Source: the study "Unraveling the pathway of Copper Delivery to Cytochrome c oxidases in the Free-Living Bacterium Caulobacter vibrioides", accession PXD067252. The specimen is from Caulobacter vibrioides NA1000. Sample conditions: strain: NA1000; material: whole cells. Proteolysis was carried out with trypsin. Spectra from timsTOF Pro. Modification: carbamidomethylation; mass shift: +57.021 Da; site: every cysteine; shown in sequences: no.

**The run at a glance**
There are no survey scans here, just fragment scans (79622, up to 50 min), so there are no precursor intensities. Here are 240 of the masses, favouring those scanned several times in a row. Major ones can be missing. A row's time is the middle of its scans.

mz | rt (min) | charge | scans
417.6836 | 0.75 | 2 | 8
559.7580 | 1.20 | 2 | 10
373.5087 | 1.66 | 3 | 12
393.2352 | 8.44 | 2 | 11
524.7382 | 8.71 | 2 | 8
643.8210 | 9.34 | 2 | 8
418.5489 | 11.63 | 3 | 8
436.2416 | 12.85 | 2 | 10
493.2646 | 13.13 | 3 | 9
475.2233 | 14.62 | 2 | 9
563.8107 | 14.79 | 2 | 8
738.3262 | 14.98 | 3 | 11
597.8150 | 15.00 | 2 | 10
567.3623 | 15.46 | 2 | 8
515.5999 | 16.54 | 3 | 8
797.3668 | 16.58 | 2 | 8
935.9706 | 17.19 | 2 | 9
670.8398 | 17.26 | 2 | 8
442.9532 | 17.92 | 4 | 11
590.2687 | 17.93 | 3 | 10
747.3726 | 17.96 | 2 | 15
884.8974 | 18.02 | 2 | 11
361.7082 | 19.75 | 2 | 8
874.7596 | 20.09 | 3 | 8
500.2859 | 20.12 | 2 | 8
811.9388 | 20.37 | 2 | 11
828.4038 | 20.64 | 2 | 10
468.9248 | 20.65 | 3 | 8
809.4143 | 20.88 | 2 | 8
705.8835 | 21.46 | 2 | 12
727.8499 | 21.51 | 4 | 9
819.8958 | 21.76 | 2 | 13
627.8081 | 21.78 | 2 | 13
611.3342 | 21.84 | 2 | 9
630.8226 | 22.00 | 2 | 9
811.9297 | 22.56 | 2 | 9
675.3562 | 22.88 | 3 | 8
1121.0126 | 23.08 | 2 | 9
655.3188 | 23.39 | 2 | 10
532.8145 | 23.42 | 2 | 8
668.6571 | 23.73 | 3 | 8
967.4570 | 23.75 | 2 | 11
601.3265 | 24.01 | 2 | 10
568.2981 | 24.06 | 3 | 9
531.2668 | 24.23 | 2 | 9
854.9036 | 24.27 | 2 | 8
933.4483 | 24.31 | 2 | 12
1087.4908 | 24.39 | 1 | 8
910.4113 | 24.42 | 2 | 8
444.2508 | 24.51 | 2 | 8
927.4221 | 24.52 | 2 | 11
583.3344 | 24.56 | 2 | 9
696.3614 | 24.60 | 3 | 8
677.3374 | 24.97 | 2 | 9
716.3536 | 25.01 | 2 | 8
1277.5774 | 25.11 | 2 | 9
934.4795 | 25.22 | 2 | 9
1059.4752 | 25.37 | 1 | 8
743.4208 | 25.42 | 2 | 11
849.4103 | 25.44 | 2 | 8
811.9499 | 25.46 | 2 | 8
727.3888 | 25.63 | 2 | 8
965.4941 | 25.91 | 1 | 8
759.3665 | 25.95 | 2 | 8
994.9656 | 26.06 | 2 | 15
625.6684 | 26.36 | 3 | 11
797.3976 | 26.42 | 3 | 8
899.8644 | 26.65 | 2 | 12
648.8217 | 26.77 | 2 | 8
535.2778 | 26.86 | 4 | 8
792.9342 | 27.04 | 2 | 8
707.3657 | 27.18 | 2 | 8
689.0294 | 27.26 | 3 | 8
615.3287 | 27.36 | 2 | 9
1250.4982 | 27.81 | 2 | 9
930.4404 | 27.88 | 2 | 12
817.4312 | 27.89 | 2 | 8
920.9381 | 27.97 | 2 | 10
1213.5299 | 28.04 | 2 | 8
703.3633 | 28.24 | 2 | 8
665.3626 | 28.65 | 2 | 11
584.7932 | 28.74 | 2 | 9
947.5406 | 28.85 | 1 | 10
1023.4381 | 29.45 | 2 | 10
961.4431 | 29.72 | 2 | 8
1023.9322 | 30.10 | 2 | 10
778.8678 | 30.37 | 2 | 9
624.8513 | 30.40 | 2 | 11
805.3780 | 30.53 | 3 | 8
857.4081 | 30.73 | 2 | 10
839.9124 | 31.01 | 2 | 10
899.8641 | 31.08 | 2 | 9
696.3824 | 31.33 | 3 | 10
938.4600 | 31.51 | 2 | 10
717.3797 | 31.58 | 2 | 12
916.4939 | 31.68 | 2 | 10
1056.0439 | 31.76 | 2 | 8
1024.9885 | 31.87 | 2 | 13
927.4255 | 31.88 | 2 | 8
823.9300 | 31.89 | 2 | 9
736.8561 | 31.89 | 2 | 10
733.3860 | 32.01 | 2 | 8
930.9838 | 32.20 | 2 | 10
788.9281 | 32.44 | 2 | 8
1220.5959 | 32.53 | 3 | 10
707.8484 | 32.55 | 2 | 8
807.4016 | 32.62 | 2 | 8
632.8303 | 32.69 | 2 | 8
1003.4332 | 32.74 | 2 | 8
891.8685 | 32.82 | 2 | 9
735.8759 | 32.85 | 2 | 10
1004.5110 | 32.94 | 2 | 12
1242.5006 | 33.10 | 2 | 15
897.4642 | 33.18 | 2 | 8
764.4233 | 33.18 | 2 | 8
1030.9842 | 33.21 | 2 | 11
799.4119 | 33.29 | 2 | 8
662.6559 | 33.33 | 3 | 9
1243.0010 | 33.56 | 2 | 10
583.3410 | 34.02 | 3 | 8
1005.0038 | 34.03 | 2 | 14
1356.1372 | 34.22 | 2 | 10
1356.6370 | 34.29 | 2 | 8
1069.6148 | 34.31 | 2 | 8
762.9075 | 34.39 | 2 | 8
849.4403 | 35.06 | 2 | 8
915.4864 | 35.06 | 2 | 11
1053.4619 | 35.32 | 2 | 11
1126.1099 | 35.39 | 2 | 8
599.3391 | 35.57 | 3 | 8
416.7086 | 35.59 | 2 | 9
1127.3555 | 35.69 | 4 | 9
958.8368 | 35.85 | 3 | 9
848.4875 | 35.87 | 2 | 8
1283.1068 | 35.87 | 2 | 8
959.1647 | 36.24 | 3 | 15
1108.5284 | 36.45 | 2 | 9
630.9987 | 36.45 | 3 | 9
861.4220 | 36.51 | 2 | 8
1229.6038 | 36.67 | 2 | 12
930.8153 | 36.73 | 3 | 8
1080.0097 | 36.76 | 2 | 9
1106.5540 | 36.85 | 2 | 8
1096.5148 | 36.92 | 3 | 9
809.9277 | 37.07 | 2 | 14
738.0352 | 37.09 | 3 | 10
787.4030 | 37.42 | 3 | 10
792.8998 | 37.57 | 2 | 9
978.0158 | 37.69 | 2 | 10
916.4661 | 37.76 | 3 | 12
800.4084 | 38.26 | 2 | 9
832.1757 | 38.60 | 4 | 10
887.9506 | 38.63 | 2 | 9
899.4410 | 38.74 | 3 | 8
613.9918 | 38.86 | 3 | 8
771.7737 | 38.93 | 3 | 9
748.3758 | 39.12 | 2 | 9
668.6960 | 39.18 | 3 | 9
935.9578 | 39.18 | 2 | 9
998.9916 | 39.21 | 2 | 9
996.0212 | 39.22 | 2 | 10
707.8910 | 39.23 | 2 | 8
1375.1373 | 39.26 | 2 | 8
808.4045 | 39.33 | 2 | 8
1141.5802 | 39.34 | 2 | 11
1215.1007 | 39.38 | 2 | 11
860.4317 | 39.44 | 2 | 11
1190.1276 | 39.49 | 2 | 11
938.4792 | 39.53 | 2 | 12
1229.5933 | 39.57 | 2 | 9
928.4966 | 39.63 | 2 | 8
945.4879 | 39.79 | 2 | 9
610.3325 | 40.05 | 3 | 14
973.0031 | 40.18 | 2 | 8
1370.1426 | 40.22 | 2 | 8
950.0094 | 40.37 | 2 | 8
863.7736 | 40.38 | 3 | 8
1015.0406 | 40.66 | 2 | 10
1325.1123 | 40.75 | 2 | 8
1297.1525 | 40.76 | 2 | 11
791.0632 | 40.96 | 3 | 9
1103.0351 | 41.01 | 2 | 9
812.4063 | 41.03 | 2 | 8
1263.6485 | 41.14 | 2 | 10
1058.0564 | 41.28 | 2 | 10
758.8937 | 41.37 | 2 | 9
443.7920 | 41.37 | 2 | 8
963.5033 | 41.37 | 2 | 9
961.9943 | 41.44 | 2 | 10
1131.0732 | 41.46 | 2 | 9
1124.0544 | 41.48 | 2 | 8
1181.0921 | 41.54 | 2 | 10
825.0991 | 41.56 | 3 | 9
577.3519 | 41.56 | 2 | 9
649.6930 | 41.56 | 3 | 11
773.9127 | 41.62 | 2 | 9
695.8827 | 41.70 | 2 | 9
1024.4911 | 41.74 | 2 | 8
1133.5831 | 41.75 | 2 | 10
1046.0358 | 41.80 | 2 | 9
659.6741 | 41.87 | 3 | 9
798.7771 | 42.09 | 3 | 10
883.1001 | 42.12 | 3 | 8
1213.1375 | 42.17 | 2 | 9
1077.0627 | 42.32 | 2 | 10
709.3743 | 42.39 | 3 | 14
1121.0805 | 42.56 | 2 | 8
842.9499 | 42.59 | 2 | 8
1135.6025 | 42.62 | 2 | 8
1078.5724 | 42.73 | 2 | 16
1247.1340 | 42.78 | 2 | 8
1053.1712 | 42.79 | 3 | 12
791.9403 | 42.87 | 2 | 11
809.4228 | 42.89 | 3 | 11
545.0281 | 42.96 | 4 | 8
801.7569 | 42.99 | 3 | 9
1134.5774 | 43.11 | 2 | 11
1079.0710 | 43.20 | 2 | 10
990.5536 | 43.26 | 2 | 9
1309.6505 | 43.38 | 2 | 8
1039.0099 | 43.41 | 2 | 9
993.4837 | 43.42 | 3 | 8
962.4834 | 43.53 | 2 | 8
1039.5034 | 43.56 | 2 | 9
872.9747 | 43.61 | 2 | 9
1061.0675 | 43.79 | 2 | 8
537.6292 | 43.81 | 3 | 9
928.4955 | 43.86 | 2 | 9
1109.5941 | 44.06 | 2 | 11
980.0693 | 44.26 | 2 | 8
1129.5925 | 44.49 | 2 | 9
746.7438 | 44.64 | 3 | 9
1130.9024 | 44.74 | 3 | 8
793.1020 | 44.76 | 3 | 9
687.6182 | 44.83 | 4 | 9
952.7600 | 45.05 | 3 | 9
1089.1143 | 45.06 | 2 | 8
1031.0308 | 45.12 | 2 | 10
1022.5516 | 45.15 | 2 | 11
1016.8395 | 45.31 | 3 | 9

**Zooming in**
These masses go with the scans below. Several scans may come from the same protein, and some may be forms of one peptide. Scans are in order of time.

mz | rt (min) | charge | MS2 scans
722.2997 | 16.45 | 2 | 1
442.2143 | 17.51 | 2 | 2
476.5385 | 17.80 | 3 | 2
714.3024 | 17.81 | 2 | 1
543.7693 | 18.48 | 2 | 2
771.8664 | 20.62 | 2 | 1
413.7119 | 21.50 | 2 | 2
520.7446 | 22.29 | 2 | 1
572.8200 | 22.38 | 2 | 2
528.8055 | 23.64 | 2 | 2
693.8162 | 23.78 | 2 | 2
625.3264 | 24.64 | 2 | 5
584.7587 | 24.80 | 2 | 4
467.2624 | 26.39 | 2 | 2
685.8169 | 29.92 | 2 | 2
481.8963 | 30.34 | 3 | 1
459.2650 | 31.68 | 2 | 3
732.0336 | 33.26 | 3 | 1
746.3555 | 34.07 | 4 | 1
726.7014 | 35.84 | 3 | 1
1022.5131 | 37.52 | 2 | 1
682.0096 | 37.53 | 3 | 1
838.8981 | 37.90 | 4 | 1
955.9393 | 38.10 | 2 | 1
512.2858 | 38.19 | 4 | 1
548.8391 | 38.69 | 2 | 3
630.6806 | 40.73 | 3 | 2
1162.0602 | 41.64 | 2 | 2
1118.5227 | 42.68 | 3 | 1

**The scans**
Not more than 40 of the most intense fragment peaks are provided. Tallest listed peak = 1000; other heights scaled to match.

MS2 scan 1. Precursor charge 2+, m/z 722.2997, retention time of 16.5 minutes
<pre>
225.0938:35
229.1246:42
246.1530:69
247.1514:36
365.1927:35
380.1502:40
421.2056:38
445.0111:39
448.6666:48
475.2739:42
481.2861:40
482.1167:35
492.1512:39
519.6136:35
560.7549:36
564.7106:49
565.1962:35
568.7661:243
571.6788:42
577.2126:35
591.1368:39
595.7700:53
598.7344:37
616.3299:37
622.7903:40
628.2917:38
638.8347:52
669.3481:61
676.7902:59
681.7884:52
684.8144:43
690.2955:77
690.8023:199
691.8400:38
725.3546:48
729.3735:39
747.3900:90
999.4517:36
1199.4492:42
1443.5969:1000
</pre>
Proposed sequence: M[Oxidation]CHHDMAAIDAR
Reliability: 0.90
From: Ubiquinol oxidase subunit 2 (qoxA, A0A0H3C994)
Assignments: 246.15 (y2) | 616.33 (y6) | 747.39 (y7) | 999.45 (y9) | 568.77 (y10^2+) | 229.12 (y2-NH3) | 729.37 (y7-H2O) | 365.19 (y7-H2O^2+) | 690.30 (p-CH4SO^2+)

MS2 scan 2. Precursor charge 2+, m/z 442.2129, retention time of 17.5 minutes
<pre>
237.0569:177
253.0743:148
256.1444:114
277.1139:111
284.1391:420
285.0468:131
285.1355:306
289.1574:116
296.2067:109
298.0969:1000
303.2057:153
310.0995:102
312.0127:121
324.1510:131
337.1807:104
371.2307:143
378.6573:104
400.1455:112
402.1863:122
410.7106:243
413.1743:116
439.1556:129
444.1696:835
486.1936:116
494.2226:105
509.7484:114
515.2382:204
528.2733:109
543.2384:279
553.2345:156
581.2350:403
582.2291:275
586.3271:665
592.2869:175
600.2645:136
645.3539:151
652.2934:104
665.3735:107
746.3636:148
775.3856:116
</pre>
Proposed sequence: HCPWVGK
Reliability: 0.90
From: Acetyl-coenzyme A synthetase (acsA, Q9A2I0)
Assignments: 303.21 (y3) | 586.33 (y5) | 746.36 (y6) | 298.10 (b2) | 581.24 (b4) | 553.23 (a4) | 444.17 (internal CPW) | 543.24 (internal CPWV)

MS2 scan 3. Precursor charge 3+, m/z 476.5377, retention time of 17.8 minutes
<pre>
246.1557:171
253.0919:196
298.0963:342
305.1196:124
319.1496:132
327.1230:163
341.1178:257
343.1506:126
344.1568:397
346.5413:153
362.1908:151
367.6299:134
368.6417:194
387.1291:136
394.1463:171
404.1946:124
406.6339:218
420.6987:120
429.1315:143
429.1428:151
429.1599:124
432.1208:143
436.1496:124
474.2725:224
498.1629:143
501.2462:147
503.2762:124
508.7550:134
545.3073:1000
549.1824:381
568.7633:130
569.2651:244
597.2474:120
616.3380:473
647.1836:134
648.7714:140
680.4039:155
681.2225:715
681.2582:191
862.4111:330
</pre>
Relative to scan 1, this peptide measures about 15.99 Da lighter. Shared peaks include that scan's y2, y6 and y10^2+.
Proposed sequence: MCHHDMAAIDAR
Reliability: 0.99
From: Ubiquinol oxidase subunit 2 (qoxA, A0A0H3C994)
Assignments: 246.16 (y2) | 474.27 (y4) | 545.31 (y5) | 616.34 (y6) | 862.41 (y8) | 568.76 (y10^2+) | 648.77 (y11^2+) | 429.14 (b3) | 681.22 (b5) | 341.12 (b5^2+) | 406.63 (b6^2+) | 344.16 (y3-NH3) | 253.09 (internal HD) | 298.10 (internal CH)

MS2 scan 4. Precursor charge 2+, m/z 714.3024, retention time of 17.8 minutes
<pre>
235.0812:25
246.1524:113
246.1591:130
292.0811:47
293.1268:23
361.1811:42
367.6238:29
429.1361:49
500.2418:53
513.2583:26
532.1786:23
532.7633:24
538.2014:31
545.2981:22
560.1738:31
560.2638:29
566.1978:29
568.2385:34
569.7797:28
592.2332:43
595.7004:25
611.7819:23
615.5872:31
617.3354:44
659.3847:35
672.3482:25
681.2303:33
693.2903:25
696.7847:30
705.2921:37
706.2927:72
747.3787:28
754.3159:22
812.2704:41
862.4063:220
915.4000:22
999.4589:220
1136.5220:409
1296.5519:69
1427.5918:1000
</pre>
Same neutral mass as scan 3, at another charge and at about the same time. Recurring here: scan 3's b3, b5, y2, y5 and y8.
Proposed sequence: MCHHDMAAIDAR
Reliability: 0.99
From: Ubiquinol oxidase subunit 2 (qoxA, A0A0H3C994)
Assignments: 246.16 (y2) | 361.18 (y3) | 545.30 (y5) | 747.38 (y7) | 862.41 (y8) | 999.46 (y9) | 500.24 (y9^2+) | 1136.52 (y10) | 1296.55 (y11) | 292.08 (b2) | 429.14 (b3) | 566.20 (b4) | 681.23 (b5) | 812.27 (b6) | 560.26 (y10-NH3^2+) | 538.20 (a4) | 705.29 (p-H2O^2+) | 1427.59 (p)

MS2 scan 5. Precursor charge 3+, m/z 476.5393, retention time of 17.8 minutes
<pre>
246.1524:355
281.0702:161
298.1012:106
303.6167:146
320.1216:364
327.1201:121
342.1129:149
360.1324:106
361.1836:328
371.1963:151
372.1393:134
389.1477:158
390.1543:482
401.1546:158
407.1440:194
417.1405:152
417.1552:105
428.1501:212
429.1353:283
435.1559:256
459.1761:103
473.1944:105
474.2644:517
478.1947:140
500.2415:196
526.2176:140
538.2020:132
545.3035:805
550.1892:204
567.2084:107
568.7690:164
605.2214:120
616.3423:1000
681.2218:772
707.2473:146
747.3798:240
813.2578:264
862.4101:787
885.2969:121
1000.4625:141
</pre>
Same precursor as scan 3 and at about the same time. The peaks in common include that scan's b3, b5, y2, y4, y5, y6, y8 and y10^2+.
Proposed sequence: MCHHDMAAIDAR
Reliability: 0.99
From: Ubiquinol oxidase subunit 2 (qoxA, A0A0H3C994)
Assignments: 246.15 (y2) | 361.18 (y3) | 474.26 (y4) | 545.30 (y5) | 616.34 (y6) | 747.38 (y7) | 862.41 (y8) | 500.24 (y9^2+) | 568.77 (y10^2+) | 429.14 (b3) | 681.22 (b5) | 389.15 (internal DMAA) | 390.15 (internal HHD) | 435.16 (internal CHH)

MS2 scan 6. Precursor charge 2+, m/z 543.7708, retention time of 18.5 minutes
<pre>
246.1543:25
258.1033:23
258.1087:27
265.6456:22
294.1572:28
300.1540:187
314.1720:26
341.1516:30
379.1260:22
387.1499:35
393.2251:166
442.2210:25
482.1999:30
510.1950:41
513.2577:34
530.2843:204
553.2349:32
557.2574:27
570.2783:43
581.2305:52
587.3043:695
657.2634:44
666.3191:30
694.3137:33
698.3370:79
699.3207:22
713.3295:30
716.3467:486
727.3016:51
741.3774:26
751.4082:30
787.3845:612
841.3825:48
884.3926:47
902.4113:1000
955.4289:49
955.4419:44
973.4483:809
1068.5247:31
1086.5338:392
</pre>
Proposed sequence: LADAEGHFAR
Reliability: 0.99
From: Probable branched-chain-amino-acid aminotransferase (CCNA_01818, A0A0H3CAD9)
Assignments: 246.15 (y2) | 393.23 (y3) | 530.28 (y4) | 587.30 (y5) | 294.16 (y5^2+) | 716.35 (y6) | 787.38 (y7) | 902.41 (y8) | 973.45 (y9) | 300.15 (b3) | 557.26 (b6) | 694.31 (b7) | 841.38 (b8) | 513.26 (y4-NH3) | 570.28 (y5-NH3) | 698.34 (y6-H2O) | 699.32 (y6-NH3) | 884.39 (y8-H2O) | 955.44 (y9-H2O) | 666.32 (a7) | 1086.53 (p) | 258.11 (internal ADA) | 387.15 (internal ADAE)

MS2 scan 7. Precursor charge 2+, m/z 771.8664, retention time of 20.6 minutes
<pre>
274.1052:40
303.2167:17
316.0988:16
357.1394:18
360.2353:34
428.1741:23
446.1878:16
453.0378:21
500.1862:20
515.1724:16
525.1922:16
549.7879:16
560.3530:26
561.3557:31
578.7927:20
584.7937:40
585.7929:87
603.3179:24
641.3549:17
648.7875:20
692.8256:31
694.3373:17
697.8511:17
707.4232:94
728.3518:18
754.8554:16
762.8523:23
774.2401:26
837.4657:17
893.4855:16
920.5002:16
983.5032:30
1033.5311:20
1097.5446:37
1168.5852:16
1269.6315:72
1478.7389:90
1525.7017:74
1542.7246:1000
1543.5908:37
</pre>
Proposed sequence: SADTANM[Oxidation]EFTVGKR
Reliability: 0.99
From: Aspartokinase (CCNA_00886, A0A0H3C6R1)
Assignments: 303.22 (y2) | 360.24 (y3) | 560.35 (y5) | 707.42 (y6) | 983.50 (y8) | 1097.54 (y9) | 1168.59 (y10) | 584.79 (y10^2+) | 1269.63 (y11) | 692.83 (y12^2+) | 728.35 (y13^2+) | 274.11 (b3) | 446.19 (b5) | 357.14 (b4-H2O) | 428.17 (b5-H2O) | 1542.72 (p)

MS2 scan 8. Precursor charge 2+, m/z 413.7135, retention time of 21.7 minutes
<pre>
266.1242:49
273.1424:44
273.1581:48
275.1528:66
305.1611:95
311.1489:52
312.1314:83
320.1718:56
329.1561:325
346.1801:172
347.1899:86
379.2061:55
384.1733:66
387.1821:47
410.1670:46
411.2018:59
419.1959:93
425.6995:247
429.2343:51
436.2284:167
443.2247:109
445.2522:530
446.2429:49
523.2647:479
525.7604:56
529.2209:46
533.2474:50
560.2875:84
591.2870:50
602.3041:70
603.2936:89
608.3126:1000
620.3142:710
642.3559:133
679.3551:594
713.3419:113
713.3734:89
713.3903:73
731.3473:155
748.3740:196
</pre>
Proposed sequence: FAYVNGR
Reliability: 0.99
From: Probable branched-chain-amino-acid aminotransferase (CCNA_01818, A0A0H3CAD9)
Assignments: 346.18 (y3) | 445.25 (y4) | 608.31 (y5) | 679.36 (y6) | 329.16 (y3-NH3) | 591.29 (y5-NH3)

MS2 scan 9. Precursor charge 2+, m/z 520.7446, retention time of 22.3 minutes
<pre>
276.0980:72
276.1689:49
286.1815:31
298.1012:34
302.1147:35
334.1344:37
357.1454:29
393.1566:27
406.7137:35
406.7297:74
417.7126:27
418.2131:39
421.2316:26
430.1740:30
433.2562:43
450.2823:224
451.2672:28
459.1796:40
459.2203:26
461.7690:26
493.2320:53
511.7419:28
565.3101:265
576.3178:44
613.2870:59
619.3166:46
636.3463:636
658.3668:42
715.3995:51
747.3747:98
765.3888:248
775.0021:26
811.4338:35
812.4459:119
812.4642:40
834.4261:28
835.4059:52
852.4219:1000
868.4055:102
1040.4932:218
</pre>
Proposed sequence: GMSEADFKR
Reliability: 0.99
From: Ubiquinol oxidase subunit 2 (qoxA, A0A0H3C994)
Assignments: 450.28 (y3) | 565.31 (y4) | 636.35 (y5) | 765.39 (y6) | 852.42 (y7) | 276.10 (b3) | 433.26 (y3-NH3) | 619.32 (y5-NH3) | 747.37 (y6-H2O) | 417.71 (y7-H2O^2+) | 511.74 (p-H2O^2+) | 276.17 (internal FK)

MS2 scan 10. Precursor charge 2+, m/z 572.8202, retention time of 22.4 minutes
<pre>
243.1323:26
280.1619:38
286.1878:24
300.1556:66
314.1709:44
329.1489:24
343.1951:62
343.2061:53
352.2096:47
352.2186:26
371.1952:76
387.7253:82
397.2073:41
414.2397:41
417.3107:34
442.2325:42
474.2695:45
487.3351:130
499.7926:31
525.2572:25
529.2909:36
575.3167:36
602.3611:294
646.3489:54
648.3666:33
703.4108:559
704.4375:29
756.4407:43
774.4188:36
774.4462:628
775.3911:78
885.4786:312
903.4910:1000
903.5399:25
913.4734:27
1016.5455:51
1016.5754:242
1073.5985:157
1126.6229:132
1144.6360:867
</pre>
Proposed sequence: AGIEATDALRK
Reliability: 0.99
From: Acetyl-coenzyme A synthetase (acsA, Q9A2I0)
Assignments: 487.34 (y4) | 602.36 (y5) | 703.41 (y6) | 352.21 (y6^2+) | 774.45 (y7) | 387.73 (y7^2+) | 903.49 (y8) | 1016.58 (y9) | 1073.60 (y10) | 371.20 (b4) | 442.23 (b5) | 286.19 (y2-NH3) | 343.21 (y6-H2O^2+) | 756.44 (y7-H2O) | 885.48 (y8-H2O) | 499.79 (y9-H2O^2+) | 1144.64 (p) | 243.13 (internal IE) | 300.16 (internal GIE) | 314.17 (internal IEA)

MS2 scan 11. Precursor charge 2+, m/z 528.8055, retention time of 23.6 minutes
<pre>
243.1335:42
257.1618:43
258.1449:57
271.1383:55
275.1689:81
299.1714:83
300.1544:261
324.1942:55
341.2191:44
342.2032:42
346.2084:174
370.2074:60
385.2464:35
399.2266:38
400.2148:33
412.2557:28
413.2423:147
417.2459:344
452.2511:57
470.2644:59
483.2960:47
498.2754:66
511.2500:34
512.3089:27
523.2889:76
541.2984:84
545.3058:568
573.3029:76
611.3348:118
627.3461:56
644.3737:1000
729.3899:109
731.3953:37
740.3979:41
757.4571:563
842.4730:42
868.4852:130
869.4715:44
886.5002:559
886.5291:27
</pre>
Proposed sequence: AVEIVQAAQK
Reliability: 0.99
From: Aspartokinase (CCNA_00886, A0A0H3C6R1)
Assignments: 275.17 (y2) | 346.21 (y3) | 417.25 (y4) | 545.31 (y5) | 644.37 (y6) | 757.46 (y7) | 886.50 (y8) | 300.15 (b3) | 413.24 (b4) | 512.31 (b5) | 257.16 (y2-H2O) | 258.14 (y2-NH3) | 400.21 (y4-NH3) | 627.35 (y6-NH3) | 868.49 (y8-H2O) | 869.47 (y8-NH3) | 385.25 (a4) | 243.13 (internal EI) | 271.14 (internal QAA) | 299.17 (internal VQA) | 324.19 (internal VEI-H2O) | 341.22 (internal IVQ) | 342.20 (internal VEI) | 370.21 (internal VQAA) | 412.26 (internal IVQA) | 470.26 (internal EIVQ)

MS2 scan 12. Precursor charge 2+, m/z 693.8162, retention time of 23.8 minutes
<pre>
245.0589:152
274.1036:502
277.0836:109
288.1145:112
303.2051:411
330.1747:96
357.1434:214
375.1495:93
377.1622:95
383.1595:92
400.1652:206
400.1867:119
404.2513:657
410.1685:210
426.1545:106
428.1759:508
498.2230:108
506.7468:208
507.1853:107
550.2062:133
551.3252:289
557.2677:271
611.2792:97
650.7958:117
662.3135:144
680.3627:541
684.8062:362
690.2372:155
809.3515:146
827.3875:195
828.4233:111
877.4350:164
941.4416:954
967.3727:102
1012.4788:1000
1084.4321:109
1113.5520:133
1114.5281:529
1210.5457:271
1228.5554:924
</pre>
Relative to scan 7, this peptide measures about 156.10 Da lighter. Shared peaks include that scan's b3. Shifted by that mass, divided by the ion's charge: that scan's y5 to 404.25 (y4 here), y6 to 551.33 (y5 here), y9 to 941.44 (y8 here), y10 to 1012.48 (y9 here), y10^2+ to 506.75 (y9^2+ here).
Proposed sequence: SADTANM[Oxidation]EFTVGK
Reliability: 0.99
From: Aspartokinase (CCNA_00886, A0A0H3C6R1)
Assignments: 303.21 (y3) | 404.25 (y4) | 551.33 (y5) | 680.36 (y6) | 941.44 (y8) | 1012.48 (y9) | 506.75 (y9^2+) | 557.27 (y10^2+) | 1228.56 (y11) | 274.10 (b3) | 375.15 (b4) | 1084.43 (b10) | 1210.55 (y11-H2O) | 357.14 (b4-H2O) | 428.18 (b5-H2O) | 690.24 (b7-NH3) | 684.81 (p-H2O^2+) | 277.08 (internal M[Oxidation]E)

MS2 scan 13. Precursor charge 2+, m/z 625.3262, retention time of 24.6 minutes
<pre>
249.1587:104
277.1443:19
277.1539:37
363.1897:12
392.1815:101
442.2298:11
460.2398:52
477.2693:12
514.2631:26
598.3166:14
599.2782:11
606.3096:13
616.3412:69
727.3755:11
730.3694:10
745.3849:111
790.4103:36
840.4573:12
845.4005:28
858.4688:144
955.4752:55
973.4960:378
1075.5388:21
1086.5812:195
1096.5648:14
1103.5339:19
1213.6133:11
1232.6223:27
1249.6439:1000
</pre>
Proposed sequence: YLDLERPSEK
Reliability: 0.99
From: Ubiquinol oxidase subunit 2 (qoxA, A0A0H3C994)
Assignments: 363.19 (y3) | 460.24 (y4) | 616.34 (y5) | 745.38 (y6) | 858.47 (y7) | 973.50 (y8) | 1086.58 (y9) | 277.15 (b2) | 392.18 (b3) | 790.41 (b6) | 1103.53 (b9) | 442.23 (y4-H2O) | 727.38 (y6-H2O) | 840.46 (y7-H2O) | 249.16 (a2) | 1075.54 (a9) | 1249.64 (p) | 514.26 (internal DLER)

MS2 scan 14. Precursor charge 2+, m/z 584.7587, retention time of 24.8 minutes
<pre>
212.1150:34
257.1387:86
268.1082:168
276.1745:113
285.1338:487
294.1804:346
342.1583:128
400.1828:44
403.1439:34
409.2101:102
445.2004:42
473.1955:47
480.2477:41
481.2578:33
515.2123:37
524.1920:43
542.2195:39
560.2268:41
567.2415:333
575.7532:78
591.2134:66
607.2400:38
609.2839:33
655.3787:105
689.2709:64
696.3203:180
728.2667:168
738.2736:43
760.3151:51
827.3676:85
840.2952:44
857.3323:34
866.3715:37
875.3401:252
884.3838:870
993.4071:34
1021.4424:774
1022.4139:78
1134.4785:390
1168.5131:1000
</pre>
Proposed sequence: FHGMSEADFK
Reliability: 0.99
From: Ubiquinol oxidase subunit 2 (qoxA, A0A0H3C994)
Assignments: 294.18 (y2) | 409.21 (y3) | 480.25 (y4) | 609.28 (y5) | 696.32 (y6) | 827.37 (y7) | 884.38 (y8) | 1021.44 (y9) | 285.13 (b2) | 342.16 (b3) | 473.20 (b4) | 560.23 (b5) | 689.27 (b6) | 760.32 (b7) | 875.34 (b8) | 1022.41 (b9) | 866.37 (y8-H2O) | 542.22 (b5-H2O) | 857.33 (b8-H2O) | 257.14 (a2) | 445.20 (a4) | 575.75 (p-H2O^2+) | 1168.51 (p) | 403.14 (internal SEAD)

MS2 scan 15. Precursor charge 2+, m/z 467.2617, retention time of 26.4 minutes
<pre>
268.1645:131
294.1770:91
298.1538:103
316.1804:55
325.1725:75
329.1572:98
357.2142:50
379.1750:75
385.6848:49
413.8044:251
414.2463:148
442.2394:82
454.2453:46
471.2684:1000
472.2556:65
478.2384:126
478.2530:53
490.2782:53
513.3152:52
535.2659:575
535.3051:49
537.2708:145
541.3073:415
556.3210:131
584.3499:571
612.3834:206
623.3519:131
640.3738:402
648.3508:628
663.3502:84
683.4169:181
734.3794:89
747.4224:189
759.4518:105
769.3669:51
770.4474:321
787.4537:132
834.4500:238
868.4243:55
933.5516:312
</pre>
Proposed sequence: VSVIGVGM[Oxidation]R
Reliability: 0.99
From: Aspartokinase (CCNA_00886, A0A0H3C6R1)
Assignments: 379.18 (y3) | 478.24 (y4) | 535.27 (y5) | 648.35 (y6) | 747.42 (y7) | 834.45 (y8) | 414.25 (y4-CH4SO) | 471.27 (y5-CH4SO) | 584.35 (y6-CH4SO) | 683.42 (y7-CH4SO) | 770.45 (y8-CH4SO) | 268.16 (b3-H2O) | 357.21 (internal SVIG)
Likely interfering peptide: RGDIVVFK (2+), giving 329.16 (b3) | 442.24 (b4) | 541.31 (b5) | 640.37 (b6)

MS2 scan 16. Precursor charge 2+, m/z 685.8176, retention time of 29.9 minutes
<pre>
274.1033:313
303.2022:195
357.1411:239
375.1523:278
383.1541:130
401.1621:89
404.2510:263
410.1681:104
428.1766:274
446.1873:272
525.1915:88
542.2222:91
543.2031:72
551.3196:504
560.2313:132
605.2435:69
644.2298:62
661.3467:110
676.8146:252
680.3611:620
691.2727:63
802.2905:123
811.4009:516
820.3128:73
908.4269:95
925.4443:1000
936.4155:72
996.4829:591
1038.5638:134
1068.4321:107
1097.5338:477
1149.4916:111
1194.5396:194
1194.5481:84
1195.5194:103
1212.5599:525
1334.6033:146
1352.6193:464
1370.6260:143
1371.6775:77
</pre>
Against scan 12, this peptide measures about 16.00 Da lighter. Recurring here: scan 12's b3, b4, y3, y4, y5 and y6. Shifted by that mass: scan 12's b10 to 1068.43, y8 to 925.44, y9 to 996.48, y11 to 1212.56.
Proposed sequence: SADTANMEFTVGK
Reliability: 0.99
From: Aspartokinase (CCNA_00886, A0A0H3C6R1)
Assignments: 303.20 (y3) | 404.25 (y4) | 551.32 (y5) | 680.36 (y6) | 811.40 (y7) | 925.44 (y8) | 996.48 (y9) | 1097.53 (y10) | 1212.56 (y11) | 274.10 (b3) | 375.15 (b4) | 446.19 (b5) | 560.23 (b6) | 691.27 (b7) | 820.31 (b8) | 1068.43 (b10) | 908.43 (y8-NH3) | 1194.55 (y11-H2O) | 357.14 (b4-H2O) | 428.18 (b5-H2O) | 542.22 (b6-H2O) | 543.20 (b6-NH3) | 1149.49 (b11-H2O) | 676.81 (p-H2O^2+) | 1370.63 (p)

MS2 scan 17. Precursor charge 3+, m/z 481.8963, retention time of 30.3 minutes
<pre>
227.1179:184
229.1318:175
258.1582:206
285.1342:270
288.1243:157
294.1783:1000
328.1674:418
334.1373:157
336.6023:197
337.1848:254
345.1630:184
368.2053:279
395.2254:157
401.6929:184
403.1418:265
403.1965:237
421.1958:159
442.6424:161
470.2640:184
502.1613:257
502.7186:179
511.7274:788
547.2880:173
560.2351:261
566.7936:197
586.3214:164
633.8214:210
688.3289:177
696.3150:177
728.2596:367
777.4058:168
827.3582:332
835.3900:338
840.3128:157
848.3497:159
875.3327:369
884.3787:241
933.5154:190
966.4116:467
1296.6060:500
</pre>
Against scan 14, this peptide measures about 275.16 Da heavier. Shared peaks include scan 14's y2, y6, y7 and y8. Moved by the same mass: that scan's b5 to 835.39 (b7 here), y9 to 1296.61 (y11 here).
Proposed sequence: FKFHGMSEADFK
Reliability: 0.99
From: Ubiquinol oxidase subunit 2 (qoxA, A0A0H3C994)
Assignments: 294.18 (y2) | 696.32 (y6) | 827.36 (y7) | 884.38 (y8) | 1296.61 (y11) | 835.39 (b7) | 258.16 (b2-H2O) | 334.14 (internal ADF) | 403.14 (internal SEAD)

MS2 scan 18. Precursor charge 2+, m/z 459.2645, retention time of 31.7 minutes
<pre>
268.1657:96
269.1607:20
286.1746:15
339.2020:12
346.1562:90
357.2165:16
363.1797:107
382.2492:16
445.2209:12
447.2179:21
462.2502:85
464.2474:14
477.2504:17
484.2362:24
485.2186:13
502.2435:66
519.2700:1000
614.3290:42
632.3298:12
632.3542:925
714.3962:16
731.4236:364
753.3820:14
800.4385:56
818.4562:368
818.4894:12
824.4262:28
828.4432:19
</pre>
Compared with scan 15, the neutral mass is about 15.99 Da lighter. Shifted by that mass: that scan's y3 to 363.18, y4 to 462.25, y5 to 519.27, y6 to 632.35, y7 to 731.42.
Proposed sequence: VSVIGVGMR
Reliability: 0.99
From: Aspartokinase (CCNA_00886, A0A0H3C6R1)
Assignments: 363.18 (y3) | 462.25 (y4) | 519.27 (y5) | 632.35 (y6) | 731.42 (y7) | 818.46 (y8) | 286.17 (b3) | 346.16 (y3-NH3) | 445.22 (y4-NH3) | 502.24 (y5-NH3) | 714.40 (y7-NH3) | 800.44 (y8-H2O) | 268.17 (b3-H2O)

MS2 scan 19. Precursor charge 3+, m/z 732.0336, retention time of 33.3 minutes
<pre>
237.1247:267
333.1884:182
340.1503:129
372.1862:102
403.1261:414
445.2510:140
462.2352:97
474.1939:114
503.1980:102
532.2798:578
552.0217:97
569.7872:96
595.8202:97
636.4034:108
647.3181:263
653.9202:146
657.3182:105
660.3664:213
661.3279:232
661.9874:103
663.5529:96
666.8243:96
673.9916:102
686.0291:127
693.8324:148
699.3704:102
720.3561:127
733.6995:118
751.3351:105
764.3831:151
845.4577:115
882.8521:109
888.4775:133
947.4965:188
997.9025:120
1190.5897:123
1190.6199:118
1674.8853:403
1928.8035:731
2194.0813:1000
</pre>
Proposed sequence: ESGM[Oxidation]VINEKPFTIAEAQSAR
Reliability: 0.90
From: Probable branched-chain-amino-acid aminotransferase (CCNA_01818, A0A0H3CAD9)
Assignments: 333.19 (y3) | 532.28 (y5) | 661.33 (y6) | 845.46 (y8) | 1190.62 (y11) | 595.82 (y11^2+) | 1674.89 (y15) | 403.13 (b4-H2O) | 2194.08 (p) | 372.19 (internal NEK)

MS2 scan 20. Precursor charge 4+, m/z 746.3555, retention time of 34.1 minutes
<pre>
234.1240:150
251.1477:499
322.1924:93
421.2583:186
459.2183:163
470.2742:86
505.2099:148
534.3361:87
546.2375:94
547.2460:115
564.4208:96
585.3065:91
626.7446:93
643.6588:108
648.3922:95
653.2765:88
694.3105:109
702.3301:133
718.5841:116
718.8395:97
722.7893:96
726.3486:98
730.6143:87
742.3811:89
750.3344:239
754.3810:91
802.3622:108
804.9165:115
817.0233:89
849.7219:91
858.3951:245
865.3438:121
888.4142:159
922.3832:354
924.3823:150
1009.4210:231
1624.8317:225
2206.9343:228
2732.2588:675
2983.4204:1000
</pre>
Proposed sequence: LHAVINKPGQFEGFSANYSGDGFSHM[Oxidation]R
Reliability: 0.90
From: Ubiquinol oxidase subunit 2 (qoxA, A0A0H3C994)
Assignments: 459.22 (y3) | 546.24 (y4) | 750.33 (y6) | 922.38 (y8) | 1009.42 (y9) | 505.21 (y9^2+) | 722.79 (y13^2+) | 2206.93 (y20) | 817.02 (y22^3+) | 2732.26 (y25) | 251.15 (b2) | 322.19 (b3) | 421.26 (b4) | 534.34 (b5) | 648.39 (b6) | 804.92 (b15-NH3^2+)

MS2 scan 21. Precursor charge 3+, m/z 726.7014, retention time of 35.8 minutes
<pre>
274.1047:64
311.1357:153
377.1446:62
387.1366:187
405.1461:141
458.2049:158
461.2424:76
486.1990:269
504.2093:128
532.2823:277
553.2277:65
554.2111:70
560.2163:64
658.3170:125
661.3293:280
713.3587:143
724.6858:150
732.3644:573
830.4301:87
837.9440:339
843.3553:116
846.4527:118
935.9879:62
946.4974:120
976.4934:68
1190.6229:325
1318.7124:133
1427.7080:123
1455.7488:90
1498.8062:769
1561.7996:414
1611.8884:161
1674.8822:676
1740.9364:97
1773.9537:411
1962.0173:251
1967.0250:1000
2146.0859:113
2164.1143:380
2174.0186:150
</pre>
Relative to scan 19, the neutral mass is about 16.00 Da lighter. Shared peaks include that scan's y5, y6, y11 and y15.
Proposed sequence: ESGMVINEKPFTIAEAQSAR
Reliability: 0.99
From: Probable branched-chain-amino-acid aminotransferase (CCNA_01818, A0A0H3CAD9)
Assignments: 461.24 (y4) | 532.28 (y5) | 661.33 (y6) | 732.36 (y7) | 946.50 (y9) | 1190.62 (y11) | 1318.71 (y12) | 1561.80 (y14) | 1674.88 (y15) | 837.94 (y15^2+) | 1773.95 (y16) | 1962.02 (y18) | 274.10 (b3) | 405.15 (b4) | 504.21 (b5) | 387.14 (b4-H2O) | 486.20 (b5-H2O) | 843.36 (b8-NH3) | 658.32 (b12-H2O^2+)

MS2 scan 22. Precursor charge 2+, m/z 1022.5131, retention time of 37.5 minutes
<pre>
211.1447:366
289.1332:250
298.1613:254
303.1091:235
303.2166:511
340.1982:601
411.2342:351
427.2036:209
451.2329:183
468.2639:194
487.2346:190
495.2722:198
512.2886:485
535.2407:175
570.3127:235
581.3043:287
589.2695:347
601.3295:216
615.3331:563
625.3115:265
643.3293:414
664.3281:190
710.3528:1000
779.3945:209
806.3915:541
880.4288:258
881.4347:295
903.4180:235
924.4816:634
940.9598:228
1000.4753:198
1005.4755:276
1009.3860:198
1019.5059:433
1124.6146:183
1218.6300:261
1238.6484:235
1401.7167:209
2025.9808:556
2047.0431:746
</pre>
Proposed sequence: GGLGMAGVYNVTTLEYDKR
Reliability: 0.99
From: Ubiquinol oxidase subunit 2 (qoxA, A0A0H3C994)
Assignments: 303.22 (y2) | 581.30 (y4) | 710.35 (y5) | 924.48 (y7) | 1124.61 (y9) | 1238.65 (y10) | 1401.72 (y11) | 779.39 (y13^2+) | 880.43 (y15^2+) | 487.23 (b6) | 643.33 (b8) | 806.39 (b9) | 1019.51 (b11) | 625.31 (b8-H2O) | 903.42 (b10-NH3) | 615.33 (a8)

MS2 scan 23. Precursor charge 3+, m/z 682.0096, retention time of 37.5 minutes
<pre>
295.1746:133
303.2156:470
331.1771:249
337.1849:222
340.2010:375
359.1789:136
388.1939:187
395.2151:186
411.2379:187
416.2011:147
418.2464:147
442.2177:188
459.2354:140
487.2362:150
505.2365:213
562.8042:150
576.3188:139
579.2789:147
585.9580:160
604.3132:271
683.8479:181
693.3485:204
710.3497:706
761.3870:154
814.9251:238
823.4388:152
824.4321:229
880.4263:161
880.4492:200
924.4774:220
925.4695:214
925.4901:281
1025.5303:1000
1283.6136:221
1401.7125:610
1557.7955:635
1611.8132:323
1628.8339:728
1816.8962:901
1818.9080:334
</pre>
Same neutral mass as scan 22, in a different charge state and at about the same time. The peaks in common include scan 22's b6, y2, y5, y7, y11 and y15^2+.
Proposed sequence: GGLGMAGVYNVTTLEYDKR
Reliability: 0.99
From: Ubiquinol oxidase subunit 2 (qoxA, A0A0H3C994)
Assignments: 303.22 (y2) | 418.25 (y3) | 710.35 (y5) | 823.44 (y6) | 924.48 (y7) | 1025.53 (y8) | 562.80 (y9^2+) | 1401.71 (y11) | 1557.80 (y13) | 1628.83 (y14) | 814.93 (y14^2+) | 880.45 (y15^2+) | 1816.90 (y16) | 416.20 (b5) | 487.24 (b6) | 1611.81 (y14-NH3) | 359.18 (internal GLGM)

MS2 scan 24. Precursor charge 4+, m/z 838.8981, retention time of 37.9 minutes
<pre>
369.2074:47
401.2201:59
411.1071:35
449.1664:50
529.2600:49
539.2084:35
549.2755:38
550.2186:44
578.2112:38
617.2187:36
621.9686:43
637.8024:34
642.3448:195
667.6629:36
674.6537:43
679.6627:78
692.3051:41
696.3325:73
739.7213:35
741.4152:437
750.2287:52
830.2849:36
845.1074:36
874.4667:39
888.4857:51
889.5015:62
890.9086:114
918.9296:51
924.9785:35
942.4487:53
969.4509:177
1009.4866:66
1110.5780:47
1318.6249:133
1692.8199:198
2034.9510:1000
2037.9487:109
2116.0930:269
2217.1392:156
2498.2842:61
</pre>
Proposed sequence: KDDVALVFEGDEPGTSSTLTYGQLHEEVCR
Reliability: 0.90
From: Acetyl-coenzyme A synthetase (acsA, Q9A2I0)
Assignments: 692.31 (y5) | 942.45 (y7) | 696.33 (y11^2+) | 1692.82 (y14) | 969.45 (y17^2+) | 2034.95 (y18) | 529.26 (b5) | 642.34 (b6) | 741.42 (b7) | 888.49 (b8) | 1318.62 (b12) | 1009.49 (y18-NH3^2+) | 449.17 (internal FEGD)

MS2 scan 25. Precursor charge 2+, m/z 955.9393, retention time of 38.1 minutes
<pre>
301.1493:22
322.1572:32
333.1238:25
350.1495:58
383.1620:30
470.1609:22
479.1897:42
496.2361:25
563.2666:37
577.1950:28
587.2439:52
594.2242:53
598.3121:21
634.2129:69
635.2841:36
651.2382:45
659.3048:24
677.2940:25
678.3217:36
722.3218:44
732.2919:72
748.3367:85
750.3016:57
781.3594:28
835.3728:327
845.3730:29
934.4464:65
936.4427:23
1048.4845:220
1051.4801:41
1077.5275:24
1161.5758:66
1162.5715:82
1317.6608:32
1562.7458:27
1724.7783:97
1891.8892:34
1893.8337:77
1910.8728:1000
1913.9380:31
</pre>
Proposed sequence: WYEDGVLNVSANCIDR
Reliability: 0.99
From: Acetyl-coenzyme A synthetase (acsA, Q9A2I0)
Assignments: 563.27 (y4) | 677.29 (y5) | 748.34 (y6) | 835.37 (y7) | 934.45 (y8) | 1048.48 (y9) | 1161.58 (y10) | 1317.66 (y12) | 781.36 (y14^2+) | 1724.78 (y15) | 350.15 (b2) | 479.19 (b3) | 594.22 (b4) | 651.24 (b5) | 750.30 (b6) | 659.30 (y5-H2O) | 732.29 (b6-H2O) | 845.37 (b7-H2O) | 322.16 (a2) | 1910.87 (p) | 301.15 (internal NVS) | 1162.57 (y10 isotope)

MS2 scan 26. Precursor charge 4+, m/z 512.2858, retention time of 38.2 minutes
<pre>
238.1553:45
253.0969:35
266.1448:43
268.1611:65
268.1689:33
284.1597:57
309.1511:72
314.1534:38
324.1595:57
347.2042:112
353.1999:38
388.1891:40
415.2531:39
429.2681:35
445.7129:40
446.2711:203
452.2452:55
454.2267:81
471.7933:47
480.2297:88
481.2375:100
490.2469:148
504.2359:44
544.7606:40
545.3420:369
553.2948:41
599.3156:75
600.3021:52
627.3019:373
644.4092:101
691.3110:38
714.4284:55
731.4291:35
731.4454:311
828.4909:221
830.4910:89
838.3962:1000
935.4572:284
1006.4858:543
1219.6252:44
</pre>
Proposed sequence: RDHAFPNPAVLPSVVVTAR
Reliability: 0.99
From: Probable branched-chain-amino-acid aminotransferase (CCNA_01818, A0A0H3CAD9)
Assignments: 347.20 (y3) | 446.27 (y4) | 545.34 (y5) | 644.41 (y6) | 731.45 (y7) | 828.49 (y8) | 480.23 (b4) | 627.30 (b5) | 314.15 (b5^2+) | 838.40 (b7) | 935.46 (b8) | 1006.49 (b9) | 544.76 (b10-NH3^2+) | 284.16 (internal PSV)

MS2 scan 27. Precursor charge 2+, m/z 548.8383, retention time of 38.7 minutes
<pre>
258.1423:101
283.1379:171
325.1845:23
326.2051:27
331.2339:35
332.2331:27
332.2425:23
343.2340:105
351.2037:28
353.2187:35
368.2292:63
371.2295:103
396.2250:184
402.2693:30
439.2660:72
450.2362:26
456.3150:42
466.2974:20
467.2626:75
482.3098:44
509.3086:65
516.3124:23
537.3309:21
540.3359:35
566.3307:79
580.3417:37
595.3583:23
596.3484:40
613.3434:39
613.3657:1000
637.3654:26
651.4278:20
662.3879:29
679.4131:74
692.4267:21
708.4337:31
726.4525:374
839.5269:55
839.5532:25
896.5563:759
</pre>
Proposed sequence: SIGLLPNALAK
Reliability: 0.99
From: Probable branched-chain-amino-acid aminotransferase (CCNA_01818, A0A0H3CAD9)
Assignments: 331.23 (y3) | 402.27 (y4) | 516.31 (y5) | 613.37 (y6) | 726.45 (y7) | 839.53 (y8) | 896.56 (y9) | 258.14 (b3) | 371.23 (b4) | 596.35 (y6-NH3) | 353.22 (b4-H2O) | 466.30 (b5-H2O) | 343.23 (a4) | 283.14 (internal PNA) | 325.18 (internal LPN) | 396.23 (internal LPNA) | 467.26 (internal PNALA)

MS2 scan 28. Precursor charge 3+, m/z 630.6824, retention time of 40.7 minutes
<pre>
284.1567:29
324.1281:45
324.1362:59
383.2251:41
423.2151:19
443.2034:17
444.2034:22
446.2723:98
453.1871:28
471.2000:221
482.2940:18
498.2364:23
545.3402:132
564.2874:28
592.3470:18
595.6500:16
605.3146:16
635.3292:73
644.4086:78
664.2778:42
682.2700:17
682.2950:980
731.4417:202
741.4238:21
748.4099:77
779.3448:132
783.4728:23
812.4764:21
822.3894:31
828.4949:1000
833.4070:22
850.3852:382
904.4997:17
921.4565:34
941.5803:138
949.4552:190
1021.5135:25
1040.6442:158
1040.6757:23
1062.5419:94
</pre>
Against scan 26, this peptide measures about 156.09 Da lighter. Shared peaks include that scan's y4, y5, y6, y7 and y8. Moved by the same mass: that scan's b7 to 682.30 (b6 here), b9 to 850.39 (b8 here).
Proposed sequence: DHAFPNPAVLPSVVVTAR
Reliability: 0.99
From: Probable branched-chain-amino-acid aminotransferase (CCNA_01818, A0A0H3CAD9)
Assignments: 446.27 (y4) | 545.34 (y5) | 644.41 (y6) | 731.44 (y7) | 828.49 (y8) | 941.58 (y9) | 1040.64 (y10) | 324.13 (b3) | 471.20 (b4) | 682.30 (b6) | 779.34 (b7) | 850.39 (b8) | 949.46 (b9) | 1062.54 (b10) | 453.19 (b4-H2O) | 664.28 (b6-H2O) | 443.20 (a4) | 822.39 (a8) | 921.46 (a9) | 482.29 (internal PSVVV) | 592.35 (internal PNPAVL)

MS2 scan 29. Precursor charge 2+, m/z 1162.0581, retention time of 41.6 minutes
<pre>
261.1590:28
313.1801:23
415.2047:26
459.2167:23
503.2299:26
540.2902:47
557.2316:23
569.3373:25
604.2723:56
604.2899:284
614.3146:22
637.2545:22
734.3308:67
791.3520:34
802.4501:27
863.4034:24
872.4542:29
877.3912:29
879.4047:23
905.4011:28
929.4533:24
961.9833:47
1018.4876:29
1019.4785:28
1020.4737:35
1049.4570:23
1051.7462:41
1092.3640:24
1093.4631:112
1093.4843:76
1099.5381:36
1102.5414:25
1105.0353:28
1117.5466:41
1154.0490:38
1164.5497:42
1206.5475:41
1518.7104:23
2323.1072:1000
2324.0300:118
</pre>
Proposed sequence: FLDGATEGNLVITDSWPGQM[Oxidation]R
Reliability: 0.90
From: Acetyl-coenzyme A synthetase (acsA, Q9A2I0)
Assignments: 604.29 (y5) | 877.39 (y7) | 1093.46 (y9) | 1206.55 (y10) | 261.16 (b2) | 734.33 (b7) | 791.35 (b8) | 905.40 (b9) | 1018.49 (b10) | 1117.55 (b11) | 1099.54 (b11-H2O)

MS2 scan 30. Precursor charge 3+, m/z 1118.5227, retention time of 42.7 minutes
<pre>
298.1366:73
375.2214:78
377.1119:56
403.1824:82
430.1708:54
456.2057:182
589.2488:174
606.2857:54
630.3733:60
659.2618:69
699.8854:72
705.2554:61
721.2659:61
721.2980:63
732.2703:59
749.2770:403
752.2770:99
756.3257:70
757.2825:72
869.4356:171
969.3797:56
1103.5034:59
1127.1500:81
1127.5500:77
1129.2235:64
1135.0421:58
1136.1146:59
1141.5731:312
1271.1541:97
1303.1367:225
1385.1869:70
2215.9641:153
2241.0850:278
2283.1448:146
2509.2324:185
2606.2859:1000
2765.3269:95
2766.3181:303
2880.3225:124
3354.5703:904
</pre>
Proposed sequence: DTVSADCPPEPM[Oxidation]NAEDPLFILYTSGSTGKPK
Reliability: 0.60
From: Acetyl-coenzyme A synthetase (acsA, Q9A2I0), if the peptide is right
Assignments: 699.89 (y13^2+) | 1141.57 (y21^2+) | 1303.14 (y24^2+) | 2765.33 (y25) | 2880.32 (y26) | 403.18 (b4) | 589.25 (b6) | 749.28 (b7) | 2215.96 (b20) | 1271.15 (y24-CH4SO^2+) | 298.14 (b3-H2O) | 456.21 (b5-H2O) | 2766.32 (y25 isotope)

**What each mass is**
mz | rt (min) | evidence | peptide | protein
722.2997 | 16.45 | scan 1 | M[Oxidation]CHHDMAAIDAR | qoxA
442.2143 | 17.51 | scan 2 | HCPWVGK | acsA
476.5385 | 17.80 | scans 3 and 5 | MCHHDMAAIDAR | qoxA
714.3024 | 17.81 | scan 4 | MCHHDMAAIDAR | qoxA
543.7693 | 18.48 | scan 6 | LADAEGHFAR | Probable branched-chain-amino-acid aminotransferase (A0A0H3CAD9)
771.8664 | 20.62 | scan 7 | SADTANM[Oxidation]EFTVGKR | Aspartokinase (A0A0H3C6R1)
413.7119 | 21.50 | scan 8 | FAYVNGR | Probable branched-chain-amino-acid aminotransferase (A0A0H3CAD9)
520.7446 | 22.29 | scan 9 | GMSEADFKR | qoxA
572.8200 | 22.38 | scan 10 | AGIEATDALRK | acsA
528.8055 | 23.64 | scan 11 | AVEIVQAAQK | Aspartokinase (A0A0H3C6R1)
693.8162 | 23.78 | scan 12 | SADTANM[Oxidation]EFTVGK | Aspartokinase (A0A0H3C6R1)
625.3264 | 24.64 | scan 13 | YLDLERPSEK | qoxA
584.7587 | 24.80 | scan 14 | FHGMSEADFK | qoxA
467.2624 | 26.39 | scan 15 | VSVIGVGM[Oxidation]R | Aspartokinase (A0A0H3C6R1)
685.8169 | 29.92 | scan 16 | SADTANMEFTVGK | Aspartokinase (A0A0H3C6R1)
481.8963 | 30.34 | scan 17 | FKFHGMSEADFK | qoxA
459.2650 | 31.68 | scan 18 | VSVIGVGMR | Aspartokinase (A0A0H3C6R1)
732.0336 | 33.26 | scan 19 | ESGM[Oxidation]VINEKPFTIAEAQSAR | Probable branched-chain-amino-acid aminotransferase (A0A0H3CAD9)
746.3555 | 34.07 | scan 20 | LHAVINKPGQFEGFSANYSGDGFSHM[Oxidation]R | qoxA
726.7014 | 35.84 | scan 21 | ESGMVINEKPFTIAEAQSAR | Probable branched-chain-amino-acid aminotransferase (A0A0H3CAD9)
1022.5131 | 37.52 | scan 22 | GGLGMAGVYNVTTLEYDKR | qoxA
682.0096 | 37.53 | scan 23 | GGLGMAGVYNVTTLEYDKR | qoxA
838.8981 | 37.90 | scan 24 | KDDVALVFEGDEPGTSSTLTYGQLHEEVCR | acsA
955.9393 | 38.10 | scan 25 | WYEDGVLNVSANCIDR | acsA
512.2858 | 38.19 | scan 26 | RDHAFPNPAVLPSVVVTAR | Probable branched-chain-amino-acid aminotransferase (A0A0H3CAD9)
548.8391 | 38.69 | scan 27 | SIGLLPNALAK | Probable branched-chain-amino-acid aminotransferase (A0A0H3CAD9)
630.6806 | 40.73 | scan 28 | DHAFPNPAVLPSVVVTAR | Probable branched-chain-amino-acid aminotransferase (A0A0H3CAD9)
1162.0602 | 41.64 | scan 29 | FLDGATEGNLVITDSWPGQM[Oxidation]R | acsA
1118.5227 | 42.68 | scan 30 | DTVSADCPPEPM[Oxidation]NAEDPLFILYTSGSTGKPK (uncertain) | acsA, if the peptide is right

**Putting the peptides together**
- Scans 1, 3, 4, 5, 9, 13, 14, 17, 20, 22 and 23: 7 peptides of Ubiquinol oxidase subunit 2 (qoxA, A0A0H3C994). These scans cover residues 205-244, 261-270 and 297-327 of its 353 residues.
- Scans 2, 10, 24, 25 and 29: 5 peptides of Acetyl-coenzyme A synthetase (acsA, Q9A2I0). These scans cover residues 70-85, 91-120, 209-215, 454-474 and 566-576 of its 647 residues. Scan 30 may belong here too.
- Scans 6, 8, 19, 21, 26, 27 and 28: 6 peptides of Probable branched-chain-amino-acid aminotransferase (CCNA_01818, A0A0H3CAD9). These scans cover residues 4-10, 43-52, 100-118, 150-160 and 221-240 of its 287 residues.
- Scans 7, 11, 12, 15, 16 and 18: 4 peptides of Aspartokinase (CCNA_00886, A0A0H3C6R1). These scans cover residues 309-322, 327-336 and 352-360 of its 415 residues.